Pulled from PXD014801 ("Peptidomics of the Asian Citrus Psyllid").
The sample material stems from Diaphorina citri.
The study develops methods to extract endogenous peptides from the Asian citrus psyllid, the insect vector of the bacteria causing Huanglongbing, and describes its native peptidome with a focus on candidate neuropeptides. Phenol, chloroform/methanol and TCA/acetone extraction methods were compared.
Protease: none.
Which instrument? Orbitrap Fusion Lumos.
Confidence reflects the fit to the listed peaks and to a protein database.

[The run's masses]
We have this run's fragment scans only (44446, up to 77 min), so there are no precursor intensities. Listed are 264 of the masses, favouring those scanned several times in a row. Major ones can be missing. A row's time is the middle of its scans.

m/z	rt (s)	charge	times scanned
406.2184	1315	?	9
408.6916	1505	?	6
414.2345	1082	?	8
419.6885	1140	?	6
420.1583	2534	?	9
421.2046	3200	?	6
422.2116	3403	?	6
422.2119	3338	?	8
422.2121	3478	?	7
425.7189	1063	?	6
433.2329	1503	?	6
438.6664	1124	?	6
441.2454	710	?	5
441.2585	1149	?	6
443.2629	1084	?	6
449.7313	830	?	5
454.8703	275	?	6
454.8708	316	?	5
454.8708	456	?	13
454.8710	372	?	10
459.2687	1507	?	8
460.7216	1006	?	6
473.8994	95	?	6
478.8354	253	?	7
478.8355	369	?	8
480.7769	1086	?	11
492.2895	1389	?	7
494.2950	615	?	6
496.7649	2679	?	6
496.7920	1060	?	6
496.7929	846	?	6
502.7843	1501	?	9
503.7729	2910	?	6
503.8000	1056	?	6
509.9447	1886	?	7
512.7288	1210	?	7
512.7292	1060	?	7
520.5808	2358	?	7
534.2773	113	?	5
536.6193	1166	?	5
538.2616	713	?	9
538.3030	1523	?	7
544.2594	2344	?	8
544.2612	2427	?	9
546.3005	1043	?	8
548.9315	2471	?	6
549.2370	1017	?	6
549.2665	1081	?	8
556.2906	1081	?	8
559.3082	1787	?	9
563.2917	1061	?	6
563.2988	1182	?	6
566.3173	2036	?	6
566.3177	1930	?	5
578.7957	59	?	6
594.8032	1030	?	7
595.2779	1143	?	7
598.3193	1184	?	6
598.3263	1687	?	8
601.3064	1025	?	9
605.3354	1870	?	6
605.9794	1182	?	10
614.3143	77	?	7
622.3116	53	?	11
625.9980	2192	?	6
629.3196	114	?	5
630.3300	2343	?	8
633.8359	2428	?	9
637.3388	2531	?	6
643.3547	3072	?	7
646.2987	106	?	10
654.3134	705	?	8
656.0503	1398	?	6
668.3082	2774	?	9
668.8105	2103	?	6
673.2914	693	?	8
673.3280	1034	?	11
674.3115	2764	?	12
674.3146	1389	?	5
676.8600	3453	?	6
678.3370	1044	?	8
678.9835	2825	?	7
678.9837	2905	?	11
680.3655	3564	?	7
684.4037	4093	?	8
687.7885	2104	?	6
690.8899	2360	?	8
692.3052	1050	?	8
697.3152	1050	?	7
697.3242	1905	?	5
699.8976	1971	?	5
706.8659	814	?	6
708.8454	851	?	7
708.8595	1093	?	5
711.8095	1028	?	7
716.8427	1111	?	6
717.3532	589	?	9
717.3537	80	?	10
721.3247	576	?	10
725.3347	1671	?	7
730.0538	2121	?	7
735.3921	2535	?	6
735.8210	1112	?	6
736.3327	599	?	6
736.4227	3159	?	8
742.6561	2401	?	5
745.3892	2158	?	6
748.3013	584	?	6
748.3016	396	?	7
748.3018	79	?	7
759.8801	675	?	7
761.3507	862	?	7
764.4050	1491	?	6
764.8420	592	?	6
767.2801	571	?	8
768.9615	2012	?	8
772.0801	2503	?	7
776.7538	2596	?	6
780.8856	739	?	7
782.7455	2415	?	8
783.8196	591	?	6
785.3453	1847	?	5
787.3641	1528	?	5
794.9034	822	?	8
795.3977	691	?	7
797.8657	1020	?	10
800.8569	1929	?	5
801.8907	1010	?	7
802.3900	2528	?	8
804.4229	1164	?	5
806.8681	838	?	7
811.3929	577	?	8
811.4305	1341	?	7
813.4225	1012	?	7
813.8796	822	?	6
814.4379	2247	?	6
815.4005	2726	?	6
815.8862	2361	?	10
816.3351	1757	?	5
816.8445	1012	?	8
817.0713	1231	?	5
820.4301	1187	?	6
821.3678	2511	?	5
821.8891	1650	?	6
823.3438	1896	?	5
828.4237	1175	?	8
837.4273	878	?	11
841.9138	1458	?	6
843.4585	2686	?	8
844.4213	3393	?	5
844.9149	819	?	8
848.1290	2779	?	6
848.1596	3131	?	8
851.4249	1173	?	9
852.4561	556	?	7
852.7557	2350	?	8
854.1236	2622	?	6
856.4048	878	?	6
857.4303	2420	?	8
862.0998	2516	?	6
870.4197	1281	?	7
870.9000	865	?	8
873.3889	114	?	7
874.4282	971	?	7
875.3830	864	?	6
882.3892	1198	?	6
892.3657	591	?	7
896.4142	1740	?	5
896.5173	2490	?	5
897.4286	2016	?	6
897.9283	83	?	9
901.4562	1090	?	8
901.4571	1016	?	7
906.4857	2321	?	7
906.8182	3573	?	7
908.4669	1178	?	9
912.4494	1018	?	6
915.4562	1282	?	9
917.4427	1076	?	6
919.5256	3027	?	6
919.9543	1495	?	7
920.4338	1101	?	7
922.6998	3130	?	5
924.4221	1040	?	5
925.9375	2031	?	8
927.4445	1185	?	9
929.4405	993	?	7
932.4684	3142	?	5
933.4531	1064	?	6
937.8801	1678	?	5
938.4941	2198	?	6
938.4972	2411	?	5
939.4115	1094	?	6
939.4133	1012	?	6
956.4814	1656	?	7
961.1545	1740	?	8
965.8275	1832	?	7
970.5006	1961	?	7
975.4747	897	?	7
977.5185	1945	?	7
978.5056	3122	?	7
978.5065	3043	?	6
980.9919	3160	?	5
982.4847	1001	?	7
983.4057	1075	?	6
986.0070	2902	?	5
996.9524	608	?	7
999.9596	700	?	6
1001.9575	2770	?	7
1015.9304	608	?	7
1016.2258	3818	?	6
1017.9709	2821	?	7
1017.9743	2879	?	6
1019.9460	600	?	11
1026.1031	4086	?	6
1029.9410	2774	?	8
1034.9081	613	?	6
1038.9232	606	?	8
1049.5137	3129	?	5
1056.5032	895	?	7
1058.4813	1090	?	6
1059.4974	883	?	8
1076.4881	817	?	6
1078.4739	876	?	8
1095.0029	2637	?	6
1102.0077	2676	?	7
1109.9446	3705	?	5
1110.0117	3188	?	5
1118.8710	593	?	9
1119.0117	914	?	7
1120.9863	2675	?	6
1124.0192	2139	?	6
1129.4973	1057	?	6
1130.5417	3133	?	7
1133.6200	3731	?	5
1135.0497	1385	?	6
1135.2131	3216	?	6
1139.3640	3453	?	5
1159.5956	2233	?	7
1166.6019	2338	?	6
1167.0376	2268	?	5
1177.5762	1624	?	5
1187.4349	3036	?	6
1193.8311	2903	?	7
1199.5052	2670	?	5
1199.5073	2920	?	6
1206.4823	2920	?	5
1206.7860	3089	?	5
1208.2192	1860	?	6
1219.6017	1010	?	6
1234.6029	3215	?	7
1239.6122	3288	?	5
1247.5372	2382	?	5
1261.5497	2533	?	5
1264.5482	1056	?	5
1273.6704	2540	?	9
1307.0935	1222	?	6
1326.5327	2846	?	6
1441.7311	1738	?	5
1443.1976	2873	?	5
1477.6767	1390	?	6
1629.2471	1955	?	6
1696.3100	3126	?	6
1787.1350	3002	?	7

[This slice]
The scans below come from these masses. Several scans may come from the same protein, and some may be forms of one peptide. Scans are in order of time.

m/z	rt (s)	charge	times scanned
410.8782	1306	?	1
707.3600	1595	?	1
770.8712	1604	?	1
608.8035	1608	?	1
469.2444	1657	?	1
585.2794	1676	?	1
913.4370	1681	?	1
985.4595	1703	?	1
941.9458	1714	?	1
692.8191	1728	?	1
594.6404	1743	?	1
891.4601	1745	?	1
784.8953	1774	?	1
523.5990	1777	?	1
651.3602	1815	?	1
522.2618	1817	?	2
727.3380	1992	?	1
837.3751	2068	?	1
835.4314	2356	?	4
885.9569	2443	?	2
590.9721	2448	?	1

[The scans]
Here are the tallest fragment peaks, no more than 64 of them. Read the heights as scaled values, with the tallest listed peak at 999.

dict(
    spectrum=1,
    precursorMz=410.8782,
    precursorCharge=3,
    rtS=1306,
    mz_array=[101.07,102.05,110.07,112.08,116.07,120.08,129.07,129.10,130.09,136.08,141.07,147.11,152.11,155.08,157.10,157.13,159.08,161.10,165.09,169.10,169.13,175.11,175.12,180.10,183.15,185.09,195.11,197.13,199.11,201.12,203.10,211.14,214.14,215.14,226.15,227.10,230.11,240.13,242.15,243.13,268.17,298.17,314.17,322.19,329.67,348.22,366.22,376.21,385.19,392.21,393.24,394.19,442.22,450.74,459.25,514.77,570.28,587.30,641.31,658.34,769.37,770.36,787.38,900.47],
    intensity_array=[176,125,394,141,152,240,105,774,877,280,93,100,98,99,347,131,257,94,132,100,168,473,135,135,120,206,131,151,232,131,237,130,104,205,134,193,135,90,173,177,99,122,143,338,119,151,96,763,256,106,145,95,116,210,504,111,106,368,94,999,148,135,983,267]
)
Leading candidate: TTGALEAQHFR (0.99)
Protein: Cathepsin L-like protein (A0A6G7S618)
Peaks accounted for: [(175.12, "y1"), (322.19, "y2"), (459.25, "y3"), (587.30, "y4"), (658.34, "y5"), (329.67, "y5(2+)"), (787.38, "y6"), (900.47, "y7"), (450.74, "y7(2+)"), (514.77, "y9(2+)"), (203.10, "b2"), (442.22, "y3-NH3"), (570.28, "y4-NH3"), (641.31, "y5-NH3"), (769.37, "y6-H2O"), (770.36, "y6-NH3"), (385.19, "y6-H2O(2+)"), (185.09, "b2-H2O"), (175.11, "a2"), (129.07, "internal-GA"), (141.07, "internal-TG-H2O"), (159.08, "internal-TG"), (215.14, "internal-LE-CO"), (242.15, "internal-GAL"), (243.13, "internal-LE"), (314.17, "internal-ALE"), (101.07, "Q immonium"), (102.05, "E immonium"), (110.07, "H immonium"), (120.08, "F immonium")]

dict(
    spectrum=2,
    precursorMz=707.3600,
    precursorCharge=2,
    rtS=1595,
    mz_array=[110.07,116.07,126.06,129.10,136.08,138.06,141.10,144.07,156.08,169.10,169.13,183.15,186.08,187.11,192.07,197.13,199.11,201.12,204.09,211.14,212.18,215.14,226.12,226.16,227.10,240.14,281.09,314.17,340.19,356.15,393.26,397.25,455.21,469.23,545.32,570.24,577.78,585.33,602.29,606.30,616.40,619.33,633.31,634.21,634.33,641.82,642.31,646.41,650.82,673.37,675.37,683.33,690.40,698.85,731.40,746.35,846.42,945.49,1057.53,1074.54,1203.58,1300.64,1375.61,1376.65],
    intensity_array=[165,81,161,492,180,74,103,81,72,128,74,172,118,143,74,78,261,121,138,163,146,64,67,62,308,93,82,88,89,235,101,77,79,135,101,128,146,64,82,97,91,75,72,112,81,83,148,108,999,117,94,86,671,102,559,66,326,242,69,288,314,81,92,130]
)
Leading candidate: LPEEVDWRNKGA (0.99)
Protein: Cathepsin L-like protein (A0A6G7S618)
Peaks accounted for: [(545.32, "y5"), (731.40, "y6"), (846.42, "y7"), (945.49, "y8"), (1074.54, "y9"), (1203.58, "y10"), (602.29, "y10(2+)"), (1300.64, "y11"), (650.82, "y11(2+)"), (211.14, "b2"), (340.19, "b3"), (469.23, "b4"), (683.33, "b6"), (634.33, "b10(2+)"), (641.82, "y11-H2O(2+)"), (642.31, "y11-NH3(2+)"), (183.15, "a2"), (698.85, "prec-NH3(2+)"), (356.15, "internal-PEE"), (455.21, "internal-PEEV"), (570.24, "internal-PEEVD"), (585.33, "internal-WRNK")]

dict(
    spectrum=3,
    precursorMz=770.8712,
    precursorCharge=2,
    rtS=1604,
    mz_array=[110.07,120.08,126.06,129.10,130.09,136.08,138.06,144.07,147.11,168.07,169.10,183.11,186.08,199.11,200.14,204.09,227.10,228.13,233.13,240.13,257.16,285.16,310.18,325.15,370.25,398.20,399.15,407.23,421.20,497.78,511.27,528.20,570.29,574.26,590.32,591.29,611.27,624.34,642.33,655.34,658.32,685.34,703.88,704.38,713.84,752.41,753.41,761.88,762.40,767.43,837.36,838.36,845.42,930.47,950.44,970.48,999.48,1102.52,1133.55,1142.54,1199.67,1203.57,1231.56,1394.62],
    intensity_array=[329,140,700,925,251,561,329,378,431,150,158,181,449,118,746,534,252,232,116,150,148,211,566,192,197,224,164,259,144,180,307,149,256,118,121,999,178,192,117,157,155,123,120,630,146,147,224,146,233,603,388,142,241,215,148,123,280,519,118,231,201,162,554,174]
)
Leading candidate: RGYVDIPEGDEYK (0.99)
Protein: Cathepsin L-like protein (A0A6G7S618)
Peaks accounted for: [(147.11, "y1"), (310.18, "y2"), (611.27, "y5"), (837.36, "y7"), (950.44, "y8"), (591.29, "b5"), (704.38, "b6"), (930.47, "b8"), (1102.52, "b10"), (1231.56, "b11"), (1394.62, "b12"), (129.10, "y1-H2O"), (130.09, "y1-NH3"), (574.26, "b5-NH3"), (1203.57, "a11"), (399.15, "internal-PEGD"), (528.20, "internal-PEGDE"), (136.08, "Y immonium")]

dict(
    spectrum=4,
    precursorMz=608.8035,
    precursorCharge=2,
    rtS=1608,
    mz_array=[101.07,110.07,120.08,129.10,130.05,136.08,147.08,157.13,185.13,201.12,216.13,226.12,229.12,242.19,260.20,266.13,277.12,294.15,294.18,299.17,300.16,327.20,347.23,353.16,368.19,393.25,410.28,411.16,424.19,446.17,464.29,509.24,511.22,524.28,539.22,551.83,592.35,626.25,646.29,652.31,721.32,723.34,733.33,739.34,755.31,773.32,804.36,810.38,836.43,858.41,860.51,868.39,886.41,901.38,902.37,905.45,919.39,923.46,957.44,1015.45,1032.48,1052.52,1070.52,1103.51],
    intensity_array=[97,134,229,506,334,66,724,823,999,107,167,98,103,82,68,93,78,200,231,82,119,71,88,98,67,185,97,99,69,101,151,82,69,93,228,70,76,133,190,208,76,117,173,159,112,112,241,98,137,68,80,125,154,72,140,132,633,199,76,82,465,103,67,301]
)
Leading candidate: IAIDASHQSFQ (0.99)
Protein: Cathepsin L-like protein (A0A6G7S618)
Peaks accounted for: [(147.08, "y1"), (294.15, "y2"), (509.24, "y4"), (646.29, "y5"), (733.33, "y6"), (804.36, "y7"), (919.39, "y8"), (1032.48, "y9"), (1103.51, "y10"), (185.13, "b2"), (836.43, "b8"), (923.46, "b9"), (1070.52, "b10"), (130.05, "y1-NH3"), (277.12, "y2-NH3"), (901.38, "y8-H2O"), (902.37, "y8-NH3"), (1015.45, "y9-NH3"), (905.45, "b9-H2O"), (1052.52, "b10-H2O"), (157.13, "a2"), (201.12, "internal-ID-CO"), (229.12, "internal-ID"), (266.13, "internal-HQ"), (300.16, "internal-AID"), (353.16, "internal-SHQ"), (411.16, "internal-DASH"), (424.19, "internal-ASHQ"), (101.07, "Q immonium"), (110.07, "H immonium"), (120.08, "F immonium")]

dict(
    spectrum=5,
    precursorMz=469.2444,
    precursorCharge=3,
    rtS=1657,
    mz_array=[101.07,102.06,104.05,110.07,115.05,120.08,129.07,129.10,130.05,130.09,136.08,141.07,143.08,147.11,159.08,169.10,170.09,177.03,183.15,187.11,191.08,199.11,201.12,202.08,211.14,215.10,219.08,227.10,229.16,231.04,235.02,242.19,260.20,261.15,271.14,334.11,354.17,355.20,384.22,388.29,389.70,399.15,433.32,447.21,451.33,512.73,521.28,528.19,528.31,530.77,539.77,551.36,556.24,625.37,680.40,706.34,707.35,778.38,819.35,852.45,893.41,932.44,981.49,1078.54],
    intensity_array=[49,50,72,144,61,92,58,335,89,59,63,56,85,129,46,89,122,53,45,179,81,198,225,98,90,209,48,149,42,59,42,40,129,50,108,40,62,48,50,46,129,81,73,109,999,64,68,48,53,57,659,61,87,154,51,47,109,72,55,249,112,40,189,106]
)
Leading candidate: VDIPEGDEYKLK (0.99)
Protein: Cathepsin L-like protein (A0A6G7S618)
Peaks accounted for: [(147.11, "y1"), (260.20, "y2"), (388.29, "y3"), (551.36, "y4"), (680.40, "y5"), (852.45, "y7"), (981.49, "y8"), (1078.54, "y9"), (539.77, "y9(2+)"), (215.10, "b2"), (129.10, "y1-H2O"), (130.09, "y1-NH3"), (242.19, "y2-H2O"), (530.77, "y9-H2O(2+)"), (187.11, "a2"), (399.15, "internal-PEGD"), (528.19, "internal-PEGDE"), (102.06, "E immonium"), (136.08, "Y immonium")]

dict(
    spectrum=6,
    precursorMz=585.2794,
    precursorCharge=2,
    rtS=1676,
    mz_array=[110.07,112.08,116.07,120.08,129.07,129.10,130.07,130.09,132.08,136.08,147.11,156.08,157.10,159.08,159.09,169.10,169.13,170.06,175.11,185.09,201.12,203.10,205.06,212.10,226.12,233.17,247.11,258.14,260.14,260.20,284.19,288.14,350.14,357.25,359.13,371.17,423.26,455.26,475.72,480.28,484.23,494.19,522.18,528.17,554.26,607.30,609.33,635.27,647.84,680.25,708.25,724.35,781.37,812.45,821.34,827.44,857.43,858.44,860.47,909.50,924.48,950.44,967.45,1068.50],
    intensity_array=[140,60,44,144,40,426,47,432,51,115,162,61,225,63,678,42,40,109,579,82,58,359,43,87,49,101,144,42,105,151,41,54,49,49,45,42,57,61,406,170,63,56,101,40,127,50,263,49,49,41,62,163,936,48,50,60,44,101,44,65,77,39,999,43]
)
Leading candidate: TTWGDEGYIK (0.99)
Protein: Cathepsin L-like protein (A0A6G7S618)
Peaks accounted for: [(147.11, "y1"), (260.20, "y2"), (423.26, "y3"), (480.28, "y4"), (609.33, "y5"), (724.35, "y6"), (781.37, "y7"), (967.45, "y8"), (484.23, "y8(2+)"), (1068.50, "y9"), (203.10, "b2"), (129.10, "y1-H2O"), (130.09, "y1-NH3"), (475.72, "y8-NH3(2+)"), (185.09, "b2-H2O"), (371.17, "b3-H2O"), (175.11, "a2"), (260.14, "internal-TW-CO"), (288.14, "internal-TW"), (350.14, "internal-EGY"), (136.08, "Y immonium"), (159.09, "W immonium")]

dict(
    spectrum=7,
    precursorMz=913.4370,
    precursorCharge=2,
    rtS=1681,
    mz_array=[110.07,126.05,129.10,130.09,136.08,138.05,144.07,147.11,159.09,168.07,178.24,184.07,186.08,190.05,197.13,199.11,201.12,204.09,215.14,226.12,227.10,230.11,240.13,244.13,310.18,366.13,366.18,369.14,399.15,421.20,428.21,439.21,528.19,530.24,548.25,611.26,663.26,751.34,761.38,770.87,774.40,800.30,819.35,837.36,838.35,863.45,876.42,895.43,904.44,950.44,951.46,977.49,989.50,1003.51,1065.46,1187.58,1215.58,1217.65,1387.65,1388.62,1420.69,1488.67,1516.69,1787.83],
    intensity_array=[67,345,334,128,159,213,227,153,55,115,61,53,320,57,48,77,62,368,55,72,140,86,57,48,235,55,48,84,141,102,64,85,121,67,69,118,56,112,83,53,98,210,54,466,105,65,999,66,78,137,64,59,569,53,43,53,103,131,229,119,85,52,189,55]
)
Against scan 3, the neutral mass is about 285.13 Da heavier. Shared peaks include scan 3's y1, y2, y5, y7 and y8. Moved by the same mass: scan 3's b5 to 876.42 (b8 here), b6 to 989.50 (b9 here), b10 to 1387.65 (b13 here), b11 to 1516.69 (b14 here).
Leading candidate: AVDRGYVDIPEGDEYK (0.99)
Protein: Cathepsin L-like protein (A0A6G7S618)
Peaks accounted for: [(147.11, "y1"), (310.18, "y2"), (439.21, "y3"), (611.26, "y5"), (837.36, "y7"), (950.44, "y8"), (1065.46, "y9"), (770.87, "y13(2+)"), (761.38, "b7"), (876.42, "b8"), (989.50, "b9"), (1387.65, "b13"), (1516.69, "b14"), (129.10, "y1-H2O"), (130.09, "y1-NH3"), (421.20, "y3-H2O"), (819.35, "y7-H2O"), (904.44, "prec-H2O(2+)"), (199.11, "internal-PE-CO"), (227.10, "internal-PE"), (399.15, "internal-PEGD"), (136.08, "Y immonium")]

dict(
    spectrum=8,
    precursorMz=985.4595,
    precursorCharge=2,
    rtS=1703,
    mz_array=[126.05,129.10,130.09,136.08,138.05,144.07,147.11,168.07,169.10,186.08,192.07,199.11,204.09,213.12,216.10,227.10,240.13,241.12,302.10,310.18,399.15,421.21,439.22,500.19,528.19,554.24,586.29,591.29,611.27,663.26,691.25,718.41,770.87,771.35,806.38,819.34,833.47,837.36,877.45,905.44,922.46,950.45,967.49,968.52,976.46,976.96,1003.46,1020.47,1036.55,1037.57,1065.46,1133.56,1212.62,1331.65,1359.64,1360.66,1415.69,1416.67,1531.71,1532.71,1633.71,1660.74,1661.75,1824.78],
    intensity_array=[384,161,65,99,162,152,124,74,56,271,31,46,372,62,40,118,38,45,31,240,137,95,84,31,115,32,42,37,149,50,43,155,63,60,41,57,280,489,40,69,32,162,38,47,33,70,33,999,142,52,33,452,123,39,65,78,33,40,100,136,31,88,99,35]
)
Relative to scan 7, this peptide measures about 144.05 Da heavier. Shared peaks include that scan's y1, y2, y3, y5, y7, y8, y9 and y13(2+). Shifted by that mass: scan 7's b7 to 905.44 (b9 here), b8 to 1020.47 (b10 here), b9 to 1133.56 (b11 here), b13 to 1531.71 (b15 here), b14 to 1660.74 (b16 here).
Leading candidate: SGAVDRGYVDIPEGDEYK (0.99)
Protein: Cathepsin L-like protein (A0A6G7S618)
Peaks accounted for: [(147.11, "y1"), (310.18, "y2"), (439.22, "y3"), (554.24, "y4"), (611.27, "y5"), (837.36, "y7"), (950.45, "y8"), (1065.46, "y9"), (770.87, "y13(2+)"), (216.10, "b3"), (586.29, "b6"), (806.38, "b8"), (905.44, "b9"), (1020.47, "b10"), (1133.56, "b11"), (1359.64, "b13"), (1416.67, "b14"), (1531.71, "b15"), (1660.74, "b16"), (129.10, "y1-H2O"), (130.09, "y1-NH3"), (421.21, "y3-H2O"), (819.34, "y7-H2O"), (877.45, "a9"), (1331.65, "a13"), (976.46, "prec-H2O(2+)"), (199.11, "internal-PE-CO"), (227.10, "internal-PE"), (302.10, "internal-EGD"), (399.15, "internal-PEGD"), (528.19, "internal-PEGDE"), (691.25, "internal-PEGDEY"), (136.08, "Y immonium"), (976.96, "prec-H2O(2+) iso1"), (1532.71, "b15 iso1"), (1661.75, "b16 iso1")]

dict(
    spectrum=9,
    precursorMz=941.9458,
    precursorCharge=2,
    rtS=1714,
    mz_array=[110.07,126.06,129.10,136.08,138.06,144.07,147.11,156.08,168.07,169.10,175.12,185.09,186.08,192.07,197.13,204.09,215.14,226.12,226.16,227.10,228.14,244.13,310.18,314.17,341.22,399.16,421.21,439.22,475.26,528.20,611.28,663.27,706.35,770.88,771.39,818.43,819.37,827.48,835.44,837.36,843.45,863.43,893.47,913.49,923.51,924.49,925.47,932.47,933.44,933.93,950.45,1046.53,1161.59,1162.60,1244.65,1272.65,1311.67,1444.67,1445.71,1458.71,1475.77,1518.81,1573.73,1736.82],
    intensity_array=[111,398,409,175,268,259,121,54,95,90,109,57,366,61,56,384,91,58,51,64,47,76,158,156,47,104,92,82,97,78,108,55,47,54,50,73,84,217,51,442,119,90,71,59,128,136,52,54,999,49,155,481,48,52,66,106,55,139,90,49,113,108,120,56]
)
Against scan 7, the neutral mass is about 57.02 Da heavier. The peaks in common include scan 7's y1, y2, y3, y5, y7, y8 and y13(2+). Moved by the same mass: that scan's b8 to 933.44 (b9 here), b9 to 1046.53 (b10 here), b13 to 1444.67 (b14 here), b14 to 1573.73 (b15 here).
Leading candidate: GAVDRGYVDIPEGDEYK (0.99)
Protein: Cathepsin L-like protein (A0A6G7S618)
Peaks accounted for: [(147.11, "y1"), (310.18, "y2"), (439.22, "y3"), (611.28, "y5"), (837.36, "y7"), (950.45, "y8"), (770.88, "y13(2+)"), (228.14, "b3"), (818.43, "b8"), (933.44, "b9"), (1046.53, "b10"), (1444.67, "b14"), (1573.73, "b15"), (129.10, "y1-H2O"), (421.21, "y3-H2O"), (819.37, "y14-H2O(2+)"), (1736.82, "y15-H2O"), (399.16, "internal-PEGD"), (528.20, "internal-PEGDE"), (136.08, "Y immonium")]

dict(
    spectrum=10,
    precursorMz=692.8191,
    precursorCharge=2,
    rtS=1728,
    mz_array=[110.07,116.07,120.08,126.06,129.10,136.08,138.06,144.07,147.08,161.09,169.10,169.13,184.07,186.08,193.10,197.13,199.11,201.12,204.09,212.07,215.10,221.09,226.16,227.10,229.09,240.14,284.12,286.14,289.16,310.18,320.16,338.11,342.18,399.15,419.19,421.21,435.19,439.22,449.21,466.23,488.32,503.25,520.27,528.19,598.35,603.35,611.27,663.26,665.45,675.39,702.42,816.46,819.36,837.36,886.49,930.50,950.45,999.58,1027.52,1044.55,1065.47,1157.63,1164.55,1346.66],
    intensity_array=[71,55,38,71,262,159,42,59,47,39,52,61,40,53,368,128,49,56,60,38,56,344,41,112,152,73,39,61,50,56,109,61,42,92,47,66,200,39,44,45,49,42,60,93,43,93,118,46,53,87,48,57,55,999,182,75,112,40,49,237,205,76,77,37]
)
Compared with scan 3, the neutral mass is about 156.10 Da lighter. Shared peaks include scan 3's y2, y5, y7 and y8. Shifted by that mass: scan 3's b5 to 435.19 (b4 here).
Leading candidate: GYVDIPEGDEYK (0.99)
Protein: Cathepsin L-like protein (A0A6G7S618)
Peaks accounted for: [(310.18, "y2"), (439.22, "y3"), (611.27, "y5"), (837.36, "y7"), (419.19, "y7(2+)"), (950.45, "y8"), (1065.47, "y9"), (1164.55, "y10"), (221.09, "b2"), (320.16, "b3"), (435.19, "b4"), (129.10, "y1-H2O"), (421.21, "y3-H2O"), (819.36, "y7-H2O"), (193.10, "a2"), (199.11, "internal-PE-CO"), (215.10, "internal-VD"), (227.10, "internal-PE"), (284.12, "internal-PEG"), (399.15, "internal-PEGD"), (528.19, "internal-PEGDE"), (136.08, "Y immonium")]

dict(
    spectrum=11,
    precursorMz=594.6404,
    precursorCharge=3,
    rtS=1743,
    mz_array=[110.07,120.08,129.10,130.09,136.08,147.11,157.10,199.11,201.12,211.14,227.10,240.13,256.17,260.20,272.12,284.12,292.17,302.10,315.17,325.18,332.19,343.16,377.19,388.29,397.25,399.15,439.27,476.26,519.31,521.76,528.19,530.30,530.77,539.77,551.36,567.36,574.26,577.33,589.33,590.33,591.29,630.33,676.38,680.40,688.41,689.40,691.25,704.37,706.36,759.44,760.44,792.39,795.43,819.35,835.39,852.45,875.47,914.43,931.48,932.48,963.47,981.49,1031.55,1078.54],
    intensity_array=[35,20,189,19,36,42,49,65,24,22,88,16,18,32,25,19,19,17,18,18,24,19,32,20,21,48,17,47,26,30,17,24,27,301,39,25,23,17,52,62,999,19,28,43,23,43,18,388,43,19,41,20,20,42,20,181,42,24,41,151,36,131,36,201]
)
Against scan 3, this peptide measures about 241.17 Da heavier. Shared peaks include that scan's b5, b6 and y1. Shifted by that mass: that scan's y2 to 551.36 (y4 here), y5 to 852.45 (y7 here), y7 to 1078.54 (y9 here).
Leading candidate: RGYVDIPEGDEYKLK (0.99)
Protein: Cathepsin L-like protein (A0A6G7S618)
Peaks accounted for: [(147.11, "y1"), (260.20, "y2"), (388.29, "y3"), (551.36, "y4"), (680.40, "y5"), (795.43, "y6"), (852.45, "y7"), (981.49, "y8"), (1078.54, "y9"), (539.77, "y9(2+)"), (377.19, "b3"), (476.26, "b4"), (591.29, "b5"), (704.37, "b6"), (129.10, "y1-H2O"), (130.09, "y1-NH3"), (963.47, "y8-H2O"), (530.77, "y9-H2O(2+)"), (574.26, "b5-NH3"), (199.11, "internal-PE-CO"), (211.14, "internal-IP"), (227.10, "internal-PE"), (284.12, "internal-PEG"), (292.17, "internal-YK"), (302.10, "internal-EGD"), (399.15, "internal-PEGD"), (528.19, "internal-PEGDE"), (691.25, "internal-PEGDEY"), (136.08, "Y immonium")]

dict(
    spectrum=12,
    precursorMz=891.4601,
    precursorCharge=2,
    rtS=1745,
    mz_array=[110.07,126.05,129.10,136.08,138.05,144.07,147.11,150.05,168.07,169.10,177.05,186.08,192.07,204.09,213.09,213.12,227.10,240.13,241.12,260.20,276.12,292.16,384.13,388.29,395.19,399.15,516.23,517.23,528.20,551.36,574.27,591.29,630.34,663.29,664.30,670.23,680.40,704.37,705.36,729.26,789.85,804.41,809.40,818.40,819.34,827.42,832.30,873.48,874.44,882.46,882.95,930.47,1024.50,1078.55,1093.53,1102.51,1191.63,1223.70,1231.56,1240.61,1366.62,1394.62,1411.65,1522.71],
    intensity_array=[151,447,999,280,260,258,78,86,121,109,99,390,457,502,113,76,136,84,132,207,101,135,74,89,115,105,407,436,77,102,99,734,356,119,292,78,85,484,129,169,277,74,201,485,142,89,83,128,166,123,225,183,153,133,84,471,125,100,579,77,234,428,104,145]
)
The same neutral mass as scan 11, in a different charge state and at about the same time. Shared peaks include that scan's b5, b6, y1, y2, y3, y4, y5 and y9.
Leading candidate: RGYVDIPEGDEYKLK (0.99)
Protein: Cathepsin L-like protein (A0A6G7S618)
Peaks accounted for: [(147.11, "y1"), (260.20, "y2"), (388.29, "y3"), (551.36, "y4"), (680.40, "y5"), (1078.55, "y9"), (1191.63, "y10"), (591.29, "b5"), (704.37, "b6"), (930.47, "b8"), (1102.51, "b10"), (1231.56, "b11"), (1394.62, "b12"), (1522.71, "b13"), (818.40, "b14(2+)"), (129.10, "y1-H2O"), (804.41, "y14-H2O(2+)"), (574.27, "b5-NH3"), (809.40, "b14-H2O(2+)"), (1366.62, "a12"), (882.46, "prec-H2O(2+)"), (882.95, "prec-NH3(2+)"), (399.15, "internal-PEGD"), (136.08, "Y immonium")]

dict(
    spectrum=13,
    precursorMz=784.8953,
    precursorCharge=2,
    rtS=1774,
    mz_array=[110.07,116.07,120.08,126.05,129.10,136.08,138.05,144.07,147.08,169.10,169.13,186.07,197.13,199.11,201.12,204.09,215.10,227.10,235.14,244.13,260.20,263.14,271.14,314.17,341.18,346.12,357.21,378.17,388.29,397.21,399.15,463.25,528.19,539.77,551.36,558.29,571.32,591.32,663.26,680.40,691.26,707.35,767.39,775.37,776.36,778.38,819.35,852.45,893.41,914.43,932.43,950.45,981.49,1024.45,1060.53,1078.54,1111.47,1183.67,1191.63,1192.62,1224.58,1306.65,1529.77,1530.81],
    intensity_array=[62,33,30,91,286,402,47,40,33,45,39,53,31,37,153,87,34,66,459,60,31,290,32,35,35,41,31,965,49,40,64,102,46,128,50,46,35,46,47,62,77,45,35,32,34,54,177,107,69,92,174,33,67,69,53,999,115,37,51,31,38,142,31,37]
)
Compared with scan 5, this peptide measures about 163.06 Da heavier. Shared peaks include that scan's y2, y3, y4, y5, y7, y8, y9 and y9(2+). Moved by the same mass: that scan's b2 to 378.17 (b3 here).
Leading candidate: YVDIPEGDEYKLK (0.99)
Protein: Cathepsin L-like protein (A0A6G7S618)
Peaks accounted for: [(260.20, "y2"), (388.29, "y3"), (551.36, "y4"), (680.40, "y5"), (852.45, "y7"), (981.49, "y8"), (1078.54, "y9"), (539.77, "y9(2+)"), (1191.63, "y10"), (1306.65, "y11"), (263.14, "b2"), (378.17, "b3"), (129.10, "y1-H2O"), (1060.53, "y9-H2O"), (235.14, "a2"), (199.11, "internal-PE-CO"), (215.10, "internal-VD"), (227.10, "internal-PE"), (399.15, "internal-PEGD"), (528.19, "internal-PEGDE"), (691.26, "internal-PEGDEY"), (136.08, "Y immonium")]

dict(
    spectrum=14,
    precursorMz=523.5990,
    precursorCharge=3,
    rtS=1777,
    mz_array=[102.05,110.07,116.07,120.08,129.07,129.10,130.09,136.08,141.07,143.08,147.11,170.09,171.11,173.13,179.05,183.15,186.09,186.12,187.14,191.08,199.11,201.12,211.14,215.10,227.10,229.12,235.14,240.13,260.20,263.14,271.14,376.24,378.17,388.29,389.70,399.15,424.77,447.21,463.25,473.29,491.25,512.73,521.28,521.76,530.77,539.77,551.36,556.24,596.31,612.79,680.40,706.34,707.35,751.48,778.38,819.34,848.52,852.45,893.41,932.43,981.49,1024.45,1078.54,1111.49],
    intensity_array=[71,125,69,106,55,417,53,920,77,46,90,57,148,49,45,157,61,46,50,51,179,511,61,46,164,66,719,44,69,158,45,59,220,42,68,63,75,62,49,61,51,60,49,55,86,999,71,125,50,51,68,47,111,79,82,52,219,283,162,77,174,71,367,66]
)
Same neutral mass as scan 13, in a different charge state and at about the same time. Recurring here: scan 13's y2, y3, y4, y5, y7, y8, y9 and y9(2+).
Leading candidate: YVDIPEGDEYKLK (0.99)
Protein: Cathepsin L-like protein (A0A6G7S618)
Peaks accounted for: [(147.11, "y1"), (260.20, "y2"), (388.29, "y3"), (551.36, "y4"), (680.40, "y5"), (852.45, "y7"), (981.49, "y8"), (1078.54, "y9"), (539.77, "y9(2+)"), (596.31, "y10(2+)"), (263.14, "b2"), (378.17, "b3"), (491.25, "b4"), (129.10, "y1-H2O"), (130.09, "y1-NH3"), (530.77, "y9-H2O(2+)"), (235.14, "a2"), (463.25, "a4"), (183.15, "internal-IP-CO"), (199.11, "internal-PE-CO"), (201.12, "internal-DI-CO"), (211.14, "internal-IP"), (215.10, "internal-VD"), (227.10, "internal-PE"), (229.12, "internal-DI"), (399.15, "internal-PEGD"), (102.05, "E immonium"), (136.08, "Y immonium")]

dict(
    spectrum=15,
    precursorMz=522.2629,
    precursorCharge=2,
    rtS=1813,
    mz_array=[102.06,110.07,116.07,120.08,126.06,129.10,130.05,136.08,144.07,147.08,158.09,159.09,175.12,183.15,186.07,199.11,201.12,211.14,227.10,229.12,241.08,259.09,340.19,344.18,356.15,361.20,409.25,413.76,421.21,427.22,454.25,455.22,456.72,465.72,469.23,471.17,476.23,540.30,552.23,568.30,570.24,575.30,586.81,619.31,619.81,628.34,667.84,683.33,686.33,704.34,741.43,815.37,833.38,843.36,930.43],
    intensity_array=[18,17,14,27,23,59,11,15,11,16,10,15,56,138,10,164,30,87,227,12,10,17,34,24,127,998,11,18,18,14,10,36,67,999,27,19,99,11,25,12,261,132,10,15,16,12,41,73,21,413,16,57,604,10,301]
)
Compared with scan 2, the neutral mass is about 370.19 Da lighter. Recurring here: that scan's b2, b3, b4 and b6. Moved by the same mass: that scan's y5 to 175.12 (y1 here), y6 to 361.20 (y2 here), y7 to 476.23 (y3 here), y8 to 575.30 (y4 here), y9 to 704.34 (y5 here).
Leading candidate: LPEEVDWR (0.98)
Protein: Cathepsin L-like protein (A0A6G7S618)
Peaks accounted for: [(175.12, "y1"), (361.20, "y2"), (476.23, "y3"), (575.30, "y4"), (704.34, "y5"), (833.38, "y6"), (930.43, "y7"), (465.72, "y7(2+)"), (211.14, "b2"), (340.19, "b3"), (469.23, "b4"), (568.30, "b5"), (683.33, "b6"), (158.09, "y1-NH3"), (344.18, "y2-NH3"), (686.33, "y5-H2O"), (815.37, "y6-H2O"), (456.72, "y7-H2O(2+)"), (183.15, "a2"), (540.30, "a5"), (199.11, "internal-PE-CO"), (201.12, "internal-EV-CO"), (227.10, "internal-PE"), (229.12, "internal-EV"), (241.08, "internal-EE-H2O"), (259.09, "internal-EE"), (356.15, "internal-PEE"), (455.22, "internal-PEEV"), (570.24, "internal-PEEVD"), (102.06, "E immonium"), (159.09, "W immonium")]

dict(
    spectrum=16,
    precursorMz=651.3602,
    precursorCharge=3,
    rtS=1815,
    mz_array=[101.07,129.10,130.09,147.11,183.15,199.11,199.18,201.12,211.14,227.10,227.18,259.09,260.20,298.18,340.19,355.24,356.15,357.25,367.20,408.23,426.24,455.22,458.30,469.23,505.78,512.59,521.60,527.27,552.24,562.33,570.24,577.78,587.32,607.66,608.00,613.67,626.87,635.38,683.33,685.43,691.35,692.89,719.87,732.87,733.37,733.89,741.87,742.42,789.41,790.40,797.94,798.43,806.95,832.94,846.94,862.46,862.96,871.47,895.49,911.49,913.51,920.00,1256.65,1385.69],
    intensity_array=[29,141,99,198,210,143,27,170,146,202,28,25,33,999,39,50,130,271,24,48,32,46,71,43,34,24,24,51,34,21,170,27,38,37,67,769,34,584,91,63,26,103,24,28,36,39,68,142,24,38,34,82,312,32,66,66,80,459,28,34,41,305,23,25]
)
Relative to scan 2, this peptide measures about 538.35 Da heavier. Shared peaks include scan 2's b2, b3, b4 and b6. Shifted by that mass, divided by the ion's charge: that scan's y10(2+) to 871.47 (y15(2+) here), y11(2+) to 920.00 (y16(2+) here).
Leading candidate: LPEEVDWRNKGAVTPIK (0.99)
Protein: Cathepsin L-like protein (A0A6G7S618)
Peaks accounted for: [(147.11, "y1"), (260.20, "y2"), (357.25, "y3"), (458.30, "y4"), (685.43, "y7"), (635.38, "y11(2+)"), (692.89, "y12(2+)"), (742.42, "y13(2+)"), (806.95, "y14(2+)"), (871.47, "y15(2+)"), (920.00, "y16(2+)"), (613.67, "y16(3+)"), (211.14, "b2"), (340.19, "b3"), (469.23, "b4"), (683.33, "b6"), (846.94, "b15(2+)"), (129.10, "y1-H2O"), (130.09, "y1-NH3"), (797.94, "y14-H2O(2+)"), (862.46, "y15-H2O(2+)"), (862.96, "y15-NH3(2+)"), (911.49, "y16-NH3(2+)"), (789.41, "b14-H2O(2+)"), (183.15, "a2"), (199.11, "internal-TP"), (201.12, "internal-VT"), (227.10, "internal-PE"), (259.09, "internal-EE"), (298.18, "internal-VTP"), (356.15, "internal-PEE"), (455.22, "internal-PEEV"), (570.24, "internal-PEEVD")]

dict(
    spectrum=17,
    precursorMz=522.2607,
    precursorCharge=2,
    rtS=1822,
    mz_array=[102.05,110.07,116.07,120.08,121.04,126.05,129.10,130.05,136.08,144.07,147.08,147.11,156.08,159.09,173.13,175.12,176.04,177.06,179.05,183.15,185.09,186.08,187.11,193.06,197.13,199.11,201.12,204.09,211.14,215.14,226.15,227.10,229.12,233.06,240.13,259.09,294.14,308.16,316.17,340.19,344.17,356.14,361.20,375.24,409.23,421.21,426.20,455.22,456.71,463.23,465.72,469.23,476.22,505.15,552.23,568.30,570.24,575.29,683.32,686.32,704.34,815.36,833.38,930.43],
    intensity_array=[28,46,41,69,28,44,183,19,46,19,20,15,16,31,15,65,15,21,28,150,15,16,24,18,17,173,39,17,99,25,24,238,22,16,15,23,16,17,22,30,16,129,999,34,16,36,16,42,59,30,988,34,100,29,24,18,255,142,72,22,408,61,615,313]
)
Same precursor as scan 15 and at about the same time. Recurring here: that scan's y1, y2, y3, y4, y5, y6, y7 and y7(2+).
Leading candidate: LPEEVDWR (0.98)
Protein: Cathepsin L-like protein (A0A6G7S618)
Peaks accounted for: [(175.12, "y1"), (361.20, "y2"), (476.22, "y3"), (575.29, "y4"), (704.34, "y5"), (833.38, "y6"), (930.43, "y7"), (465.72, "y7(2+)"), (211.14, "b2"), (340.19, "b3"), (469.23, "b4"), (568.30, "b5"), (683.32, "b6"), (344.17, "y2-NH3"), (686.32, "y5-H2O"), (815.36, "y6-H2O"), (456.71, "y7-H2O(2+)"), (183.15, "a2"), (199.11, "internal-PE-CO"), (201.12, "internal-EV-CO"), (227.10, "internal-PE"), (229.12, "internal-EV"), (259.09, "internal-EE"), (356.14, "internal-PEE"), (570.24, "internal-PEEVD"), (102.05, "E immonium"), (159.09, "W immonium")]

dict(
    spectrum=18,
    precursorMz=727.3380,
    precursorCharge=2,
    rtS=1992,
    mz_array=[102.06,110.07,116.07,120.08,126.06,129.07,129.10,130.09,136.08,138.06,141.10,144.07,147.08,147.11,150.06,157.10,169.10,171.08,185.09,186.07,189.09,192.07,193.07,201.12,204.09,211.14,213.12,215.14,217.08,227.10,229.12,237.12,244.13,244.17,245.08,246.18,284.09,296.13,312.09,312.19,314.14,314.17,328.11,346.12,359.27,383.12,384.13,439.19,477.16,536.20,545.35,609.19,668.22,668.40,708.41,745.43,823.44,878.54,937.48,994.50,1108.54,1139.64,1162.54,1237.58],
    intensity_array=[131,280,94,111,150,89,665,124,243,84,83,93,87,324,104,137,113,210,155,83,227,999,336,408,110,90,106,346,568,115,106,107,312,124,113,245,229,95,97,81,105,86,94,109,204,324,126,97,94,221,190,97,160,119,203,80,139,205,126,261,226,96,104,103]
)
Leading candidate: TDENGNDYWLVK (0.90)
Protein: Cathepsin L-like protein (A0A6G7S618)
Peaks accounted for: [(147.11, "y1"), (246.18, "y2"), (359.27, "y3"), (545.35, "y4"), (708.41, "y5"), (823.44, "y6"), (937.48, "y7"), (994.50, "y8"), (1108.54, "y9"), (1237.58, "y10"), (217.08, "b2"), (346.12, "b3"), (129.10, "y1-H2O"), (130.09, "y1-NH3"), (328.11, "b3-H2O"), (189.09, "a2"), (102.06, "E immonium"), (136.08, "Y immonium")]

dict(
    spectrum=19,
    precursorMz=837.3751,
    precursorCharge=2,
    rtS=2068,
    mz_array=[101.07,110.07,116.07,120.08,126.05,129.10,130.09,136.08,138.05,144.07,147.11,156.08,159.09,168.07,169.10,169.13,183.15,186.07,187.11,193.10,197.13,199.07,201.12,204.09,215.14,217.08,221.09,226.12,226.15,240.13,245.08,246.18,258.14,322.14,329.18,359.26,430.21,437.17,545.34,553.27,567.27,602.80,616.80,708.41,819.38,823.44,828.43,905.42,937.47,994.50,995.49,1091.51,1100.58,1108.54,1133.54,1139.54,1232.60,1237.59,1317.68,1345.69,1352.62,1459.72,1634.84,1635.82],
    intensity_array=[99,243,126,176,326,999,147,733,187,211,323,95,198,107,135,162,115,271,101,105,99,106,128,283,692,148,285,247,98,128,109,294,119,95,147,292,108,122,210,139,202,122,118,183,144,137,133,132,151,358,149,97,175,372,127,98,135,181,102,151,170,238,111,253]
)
Compared with scan 18, the neutral mass is about 220.07 Da heavier. Recurring here: scan 18's y3, y4, y5, y6, y7, y8, y9 and y10. Shifted by that mass: that scan's b2 to 437.17 (b4 here).
Leading candidate: YGTDENGNDYWLVK (0.99)
Protein: Cathepsin L-like protein (A0A6G7S618)
Peaks accounted for: [(147.11, "y1"), (246.18, "y2"), (359.26, "y3"), (545.34, "y4"), (708.41, "y5"), (823.44, "y6"), (937.47, "y7"), (994.50, "y8"), (1108.54, "y9"), (1237.59, "y10"), (1352.62, "y11"), (221.09, "b2"), (322.14, "b3"), (437.17, "b4"), (129.10, "y1-H2O"), (130.09, "y1-NH3"), (1091.51, "y9-NH3"), (193.10, "a2"), (136.08, "Y immonium"), (159.09, "W immonium")]

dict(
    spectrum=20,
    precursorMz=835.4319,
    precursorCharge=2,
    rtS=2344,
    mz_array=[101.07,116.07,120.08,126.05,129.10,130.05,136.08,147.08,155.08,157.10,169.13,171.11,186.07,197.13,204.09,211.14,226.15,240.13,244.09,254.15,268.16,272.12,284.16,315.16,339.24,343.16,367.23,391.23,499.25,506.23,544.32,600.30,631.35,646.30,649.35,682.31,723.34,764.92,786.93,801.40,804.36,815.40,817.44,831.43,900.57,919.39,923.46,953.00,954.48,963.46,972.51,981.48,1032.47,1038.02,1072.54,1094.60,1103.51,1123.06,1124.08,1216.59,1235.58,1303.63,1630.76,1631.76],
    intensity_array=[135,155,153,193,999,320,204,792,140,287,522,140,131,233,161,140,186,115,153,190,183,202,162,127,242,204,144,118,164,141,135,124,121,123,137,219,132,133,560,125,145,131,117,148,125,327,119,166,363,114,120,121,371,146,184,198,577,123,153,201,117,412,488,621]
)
Compared with scan 4, this peptide measures about 453.26 Da heavier. Recurring here: that scan's y1, y5, y7, y8, y9 and y10.
Leading candidate: IGPVSIAIDASHQSFQ (0.99)
Protein: Cathepsin L-like protein (A0A6G7S618)
Peaks accounted for: [(147.08, "y1"), (646.30, "y5"), (804.36, "y7"), (919.39, "y8"), (1032.47, "y9"), (1103.51, "y10"), (1216.59, "y11"), (1303.63, "y12"), (171.11, "b2"), (268.16, "b3"), (367.23, "b4"), (130.05, "y1-NH3"), (339.24, "a4"), (254.15, "internal-GPV"), (284.16, "internal-PVS"), (101.07, "Q immonium"), (120.08, "F immonium")]

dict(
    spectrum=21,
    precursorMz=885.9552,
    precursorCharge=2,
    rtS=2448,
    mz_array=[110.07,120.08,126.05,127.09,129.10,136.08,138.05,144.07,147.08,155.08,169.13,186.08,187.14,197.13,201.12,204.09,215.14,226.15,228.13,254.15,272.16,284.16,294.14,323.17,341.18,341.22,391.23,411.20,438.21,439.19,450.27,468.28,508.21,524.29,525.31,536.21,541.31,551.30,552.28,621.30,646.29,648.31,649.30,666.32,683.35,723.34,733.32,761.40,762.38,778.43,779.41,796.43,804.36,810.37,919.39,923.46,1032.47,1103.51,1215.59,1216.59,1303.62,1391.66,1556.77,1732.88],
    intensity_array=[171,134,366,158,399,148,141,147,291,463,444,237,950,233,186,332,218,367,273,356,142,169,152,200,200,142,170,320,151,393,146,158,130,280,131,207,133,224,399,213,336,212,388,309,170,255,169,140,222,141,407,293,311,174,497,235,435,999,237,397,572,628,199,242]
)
Compared with scan 20, this peptide measures about 101.05 Da heavier. Shared peaks include scan 20's y1, y5, y7, y8, y9, y10, y11 and y12. Moved by the same mass: scan 20's b2 to 272.16 (b3 here), b4 to 468.28 (b5 here).
Leading candidate: TIGPVSIAIDASHQSFQ (0.99)
Protein: Cathepsin L-like protein (A0A6G7S618)
Peaks accounted for: [(147.08, "y1"), (294.14, "y2"), (646.29, "y5"), (804.36, "y7"), (919.39, "y8"), (1032.47, "y9"), (1103.51, "y10"), (1216.59, "y11"), (1303.62, "y12"), (1556.77, "y15"), (215.14, "b2"), (272.16, "b3"), (468.28, "b5"), (197.13, "b2-H2O"), (254.15, "b3-H2O"), (450.27, "b5-H2O"), (187.14, "a2"), (284.16, "internal-PVS"), (341.18, "internal-GPVS"), (110.07, "H immonium"), (120.08, "F immonium")]

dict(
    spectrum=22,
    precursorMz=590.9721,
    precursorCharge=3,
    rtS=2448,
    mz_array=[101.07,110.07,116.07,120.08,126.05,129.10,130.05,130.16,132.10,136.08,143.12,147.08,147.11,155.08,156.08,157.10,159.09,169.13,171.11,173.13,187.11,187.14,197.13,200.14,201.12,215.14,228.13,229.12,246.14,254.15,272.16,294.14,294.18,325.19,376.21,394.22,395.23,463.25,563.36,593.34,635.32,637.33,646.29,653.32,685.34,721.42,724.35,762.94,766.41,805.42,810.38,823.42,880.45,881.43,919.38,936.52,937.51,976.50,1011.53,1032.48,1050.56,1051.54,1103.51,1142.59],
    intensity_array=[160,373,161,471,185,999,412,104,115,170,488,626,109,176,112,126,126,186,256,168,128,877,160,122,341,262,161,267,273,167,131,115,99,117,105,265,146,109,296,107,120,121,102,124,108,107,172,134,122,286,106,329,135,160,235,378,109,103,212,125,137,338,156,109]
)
The same neutral mass as scan 21, in a different charge state and at about the same time. Recurring here: that scan's b2, b3, y1, y2, y5, y8, y9 and y10.
Leading candidate: TIGPVSIAIDASHQSFQ (0.99)
Protein: Cathepsin L-like protein (A0A6G7S618)
Peaks accounted for: [(147.08, "y1"), (294.14, "y2"), (646.29, "y5"), (919.38, "y8"), (1032.48, "y9"), (1103.51, "y10"), (215.14, "b2"), (272.16, "b3"), (130.05, "y1-NH3"), (197.13, "b2-H2O"), (254.15, "b3-H2O"), (721.42, "b8-H2O"), (187.14, "a2"), (101.07, "Q immonium"), (110.07, "H immonium"), (120.08, "F immonium")]

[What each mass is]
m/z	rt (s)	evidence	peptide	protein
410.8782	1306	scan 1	TTGALEAQHFR	Cathepsin L-like protein (A0A6G7S618)
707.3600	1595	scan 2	LPEEVDWRNKGA	Cathepsin L-like protein (A0A6G7S618)
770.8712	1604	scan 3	RGYVDIPEGDEYK	Cathepsin L-like protein (A0A6G7S618)
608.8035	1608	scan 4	IAIDASHQSFQ	Cathepsin L-like protein (A0A6G7S618)
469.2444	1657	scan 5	VDIPEGDEYKLK	Cathepsin L-like protein (A0A6G7S618)
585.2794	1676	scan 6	TTWGDEGYIK	Cathepsin L-like protein (A0A6G7S618)
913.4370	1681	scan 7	AVDRGYVDIPEGDEYK	Cathepsin L-like protein (A0A6G7S618)
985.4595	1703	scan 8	SGAVDRGYVDIPEGDEYK	Cathepsin L-like protein (A0A6G7S618)
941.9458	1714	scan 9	GAVDRGYVDIPEGDEYK	Cathepsin L-like protein (A0A6G7S618)
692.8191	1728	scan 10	GYVDIPEGDEYK	Cathepsin L-like protein (A0A6G7S618)
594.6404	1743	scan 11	RGYVDIPEGDEYKLK	Cathepsin L-like protein (A0A6G7S618)
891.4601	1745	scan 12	RGYVDIPEGDEYKLK	Cathepsin L-like protein (A0A6G7S618)
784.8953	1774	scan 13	YVDIPEGDEYKLK	Cathepsin L-like protein (A0A6G7S618)
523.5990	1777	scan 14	YVDIPEGDEYKLK	Cathepsin L-like protein (A0A6G7S618)
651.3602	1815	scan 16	LPEEVDWRNKGAVTPIK	Cathepsin L-like protein (A0A6G7S618)
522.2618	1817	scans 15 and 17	LPEEVDWR	Cathepsin L-like protein (A0A6G7S618)
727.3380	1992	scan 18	TDENGNDYWLVK	Cathepsin L-like protein (A0A6G7S618)
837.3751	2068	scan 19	YGTDENGNDYWLVK	Cathepsin L-like protein (A0A6G7S618)
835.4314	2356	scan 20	IGPVSIAIDASHQSFQ	Cathepsin L-like protein (A0A6G7S618)
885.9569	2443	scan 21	TIGPVSIAIDASHQSFQ	Cathepsin L-like protein (A0A6G7S618)
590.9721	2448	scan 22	TIGPVSIAIDASHQSFQ	Cathepsin L-like protein (A0A6G7S618)

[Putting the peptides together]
- Scans 1, 2, 3, 4, 5, 6, 7, 8, 9, 10, 11, 12, 13, 14, 15, 16, 17, 18, 19, 20, 21 and 22: 18 peptides of Cathepsin L-like protein (A0A6G7S618). These scans cover residues 119-135, 148-158, 223-242, 247-263, 289-302 and 307-316 of its 336 residues.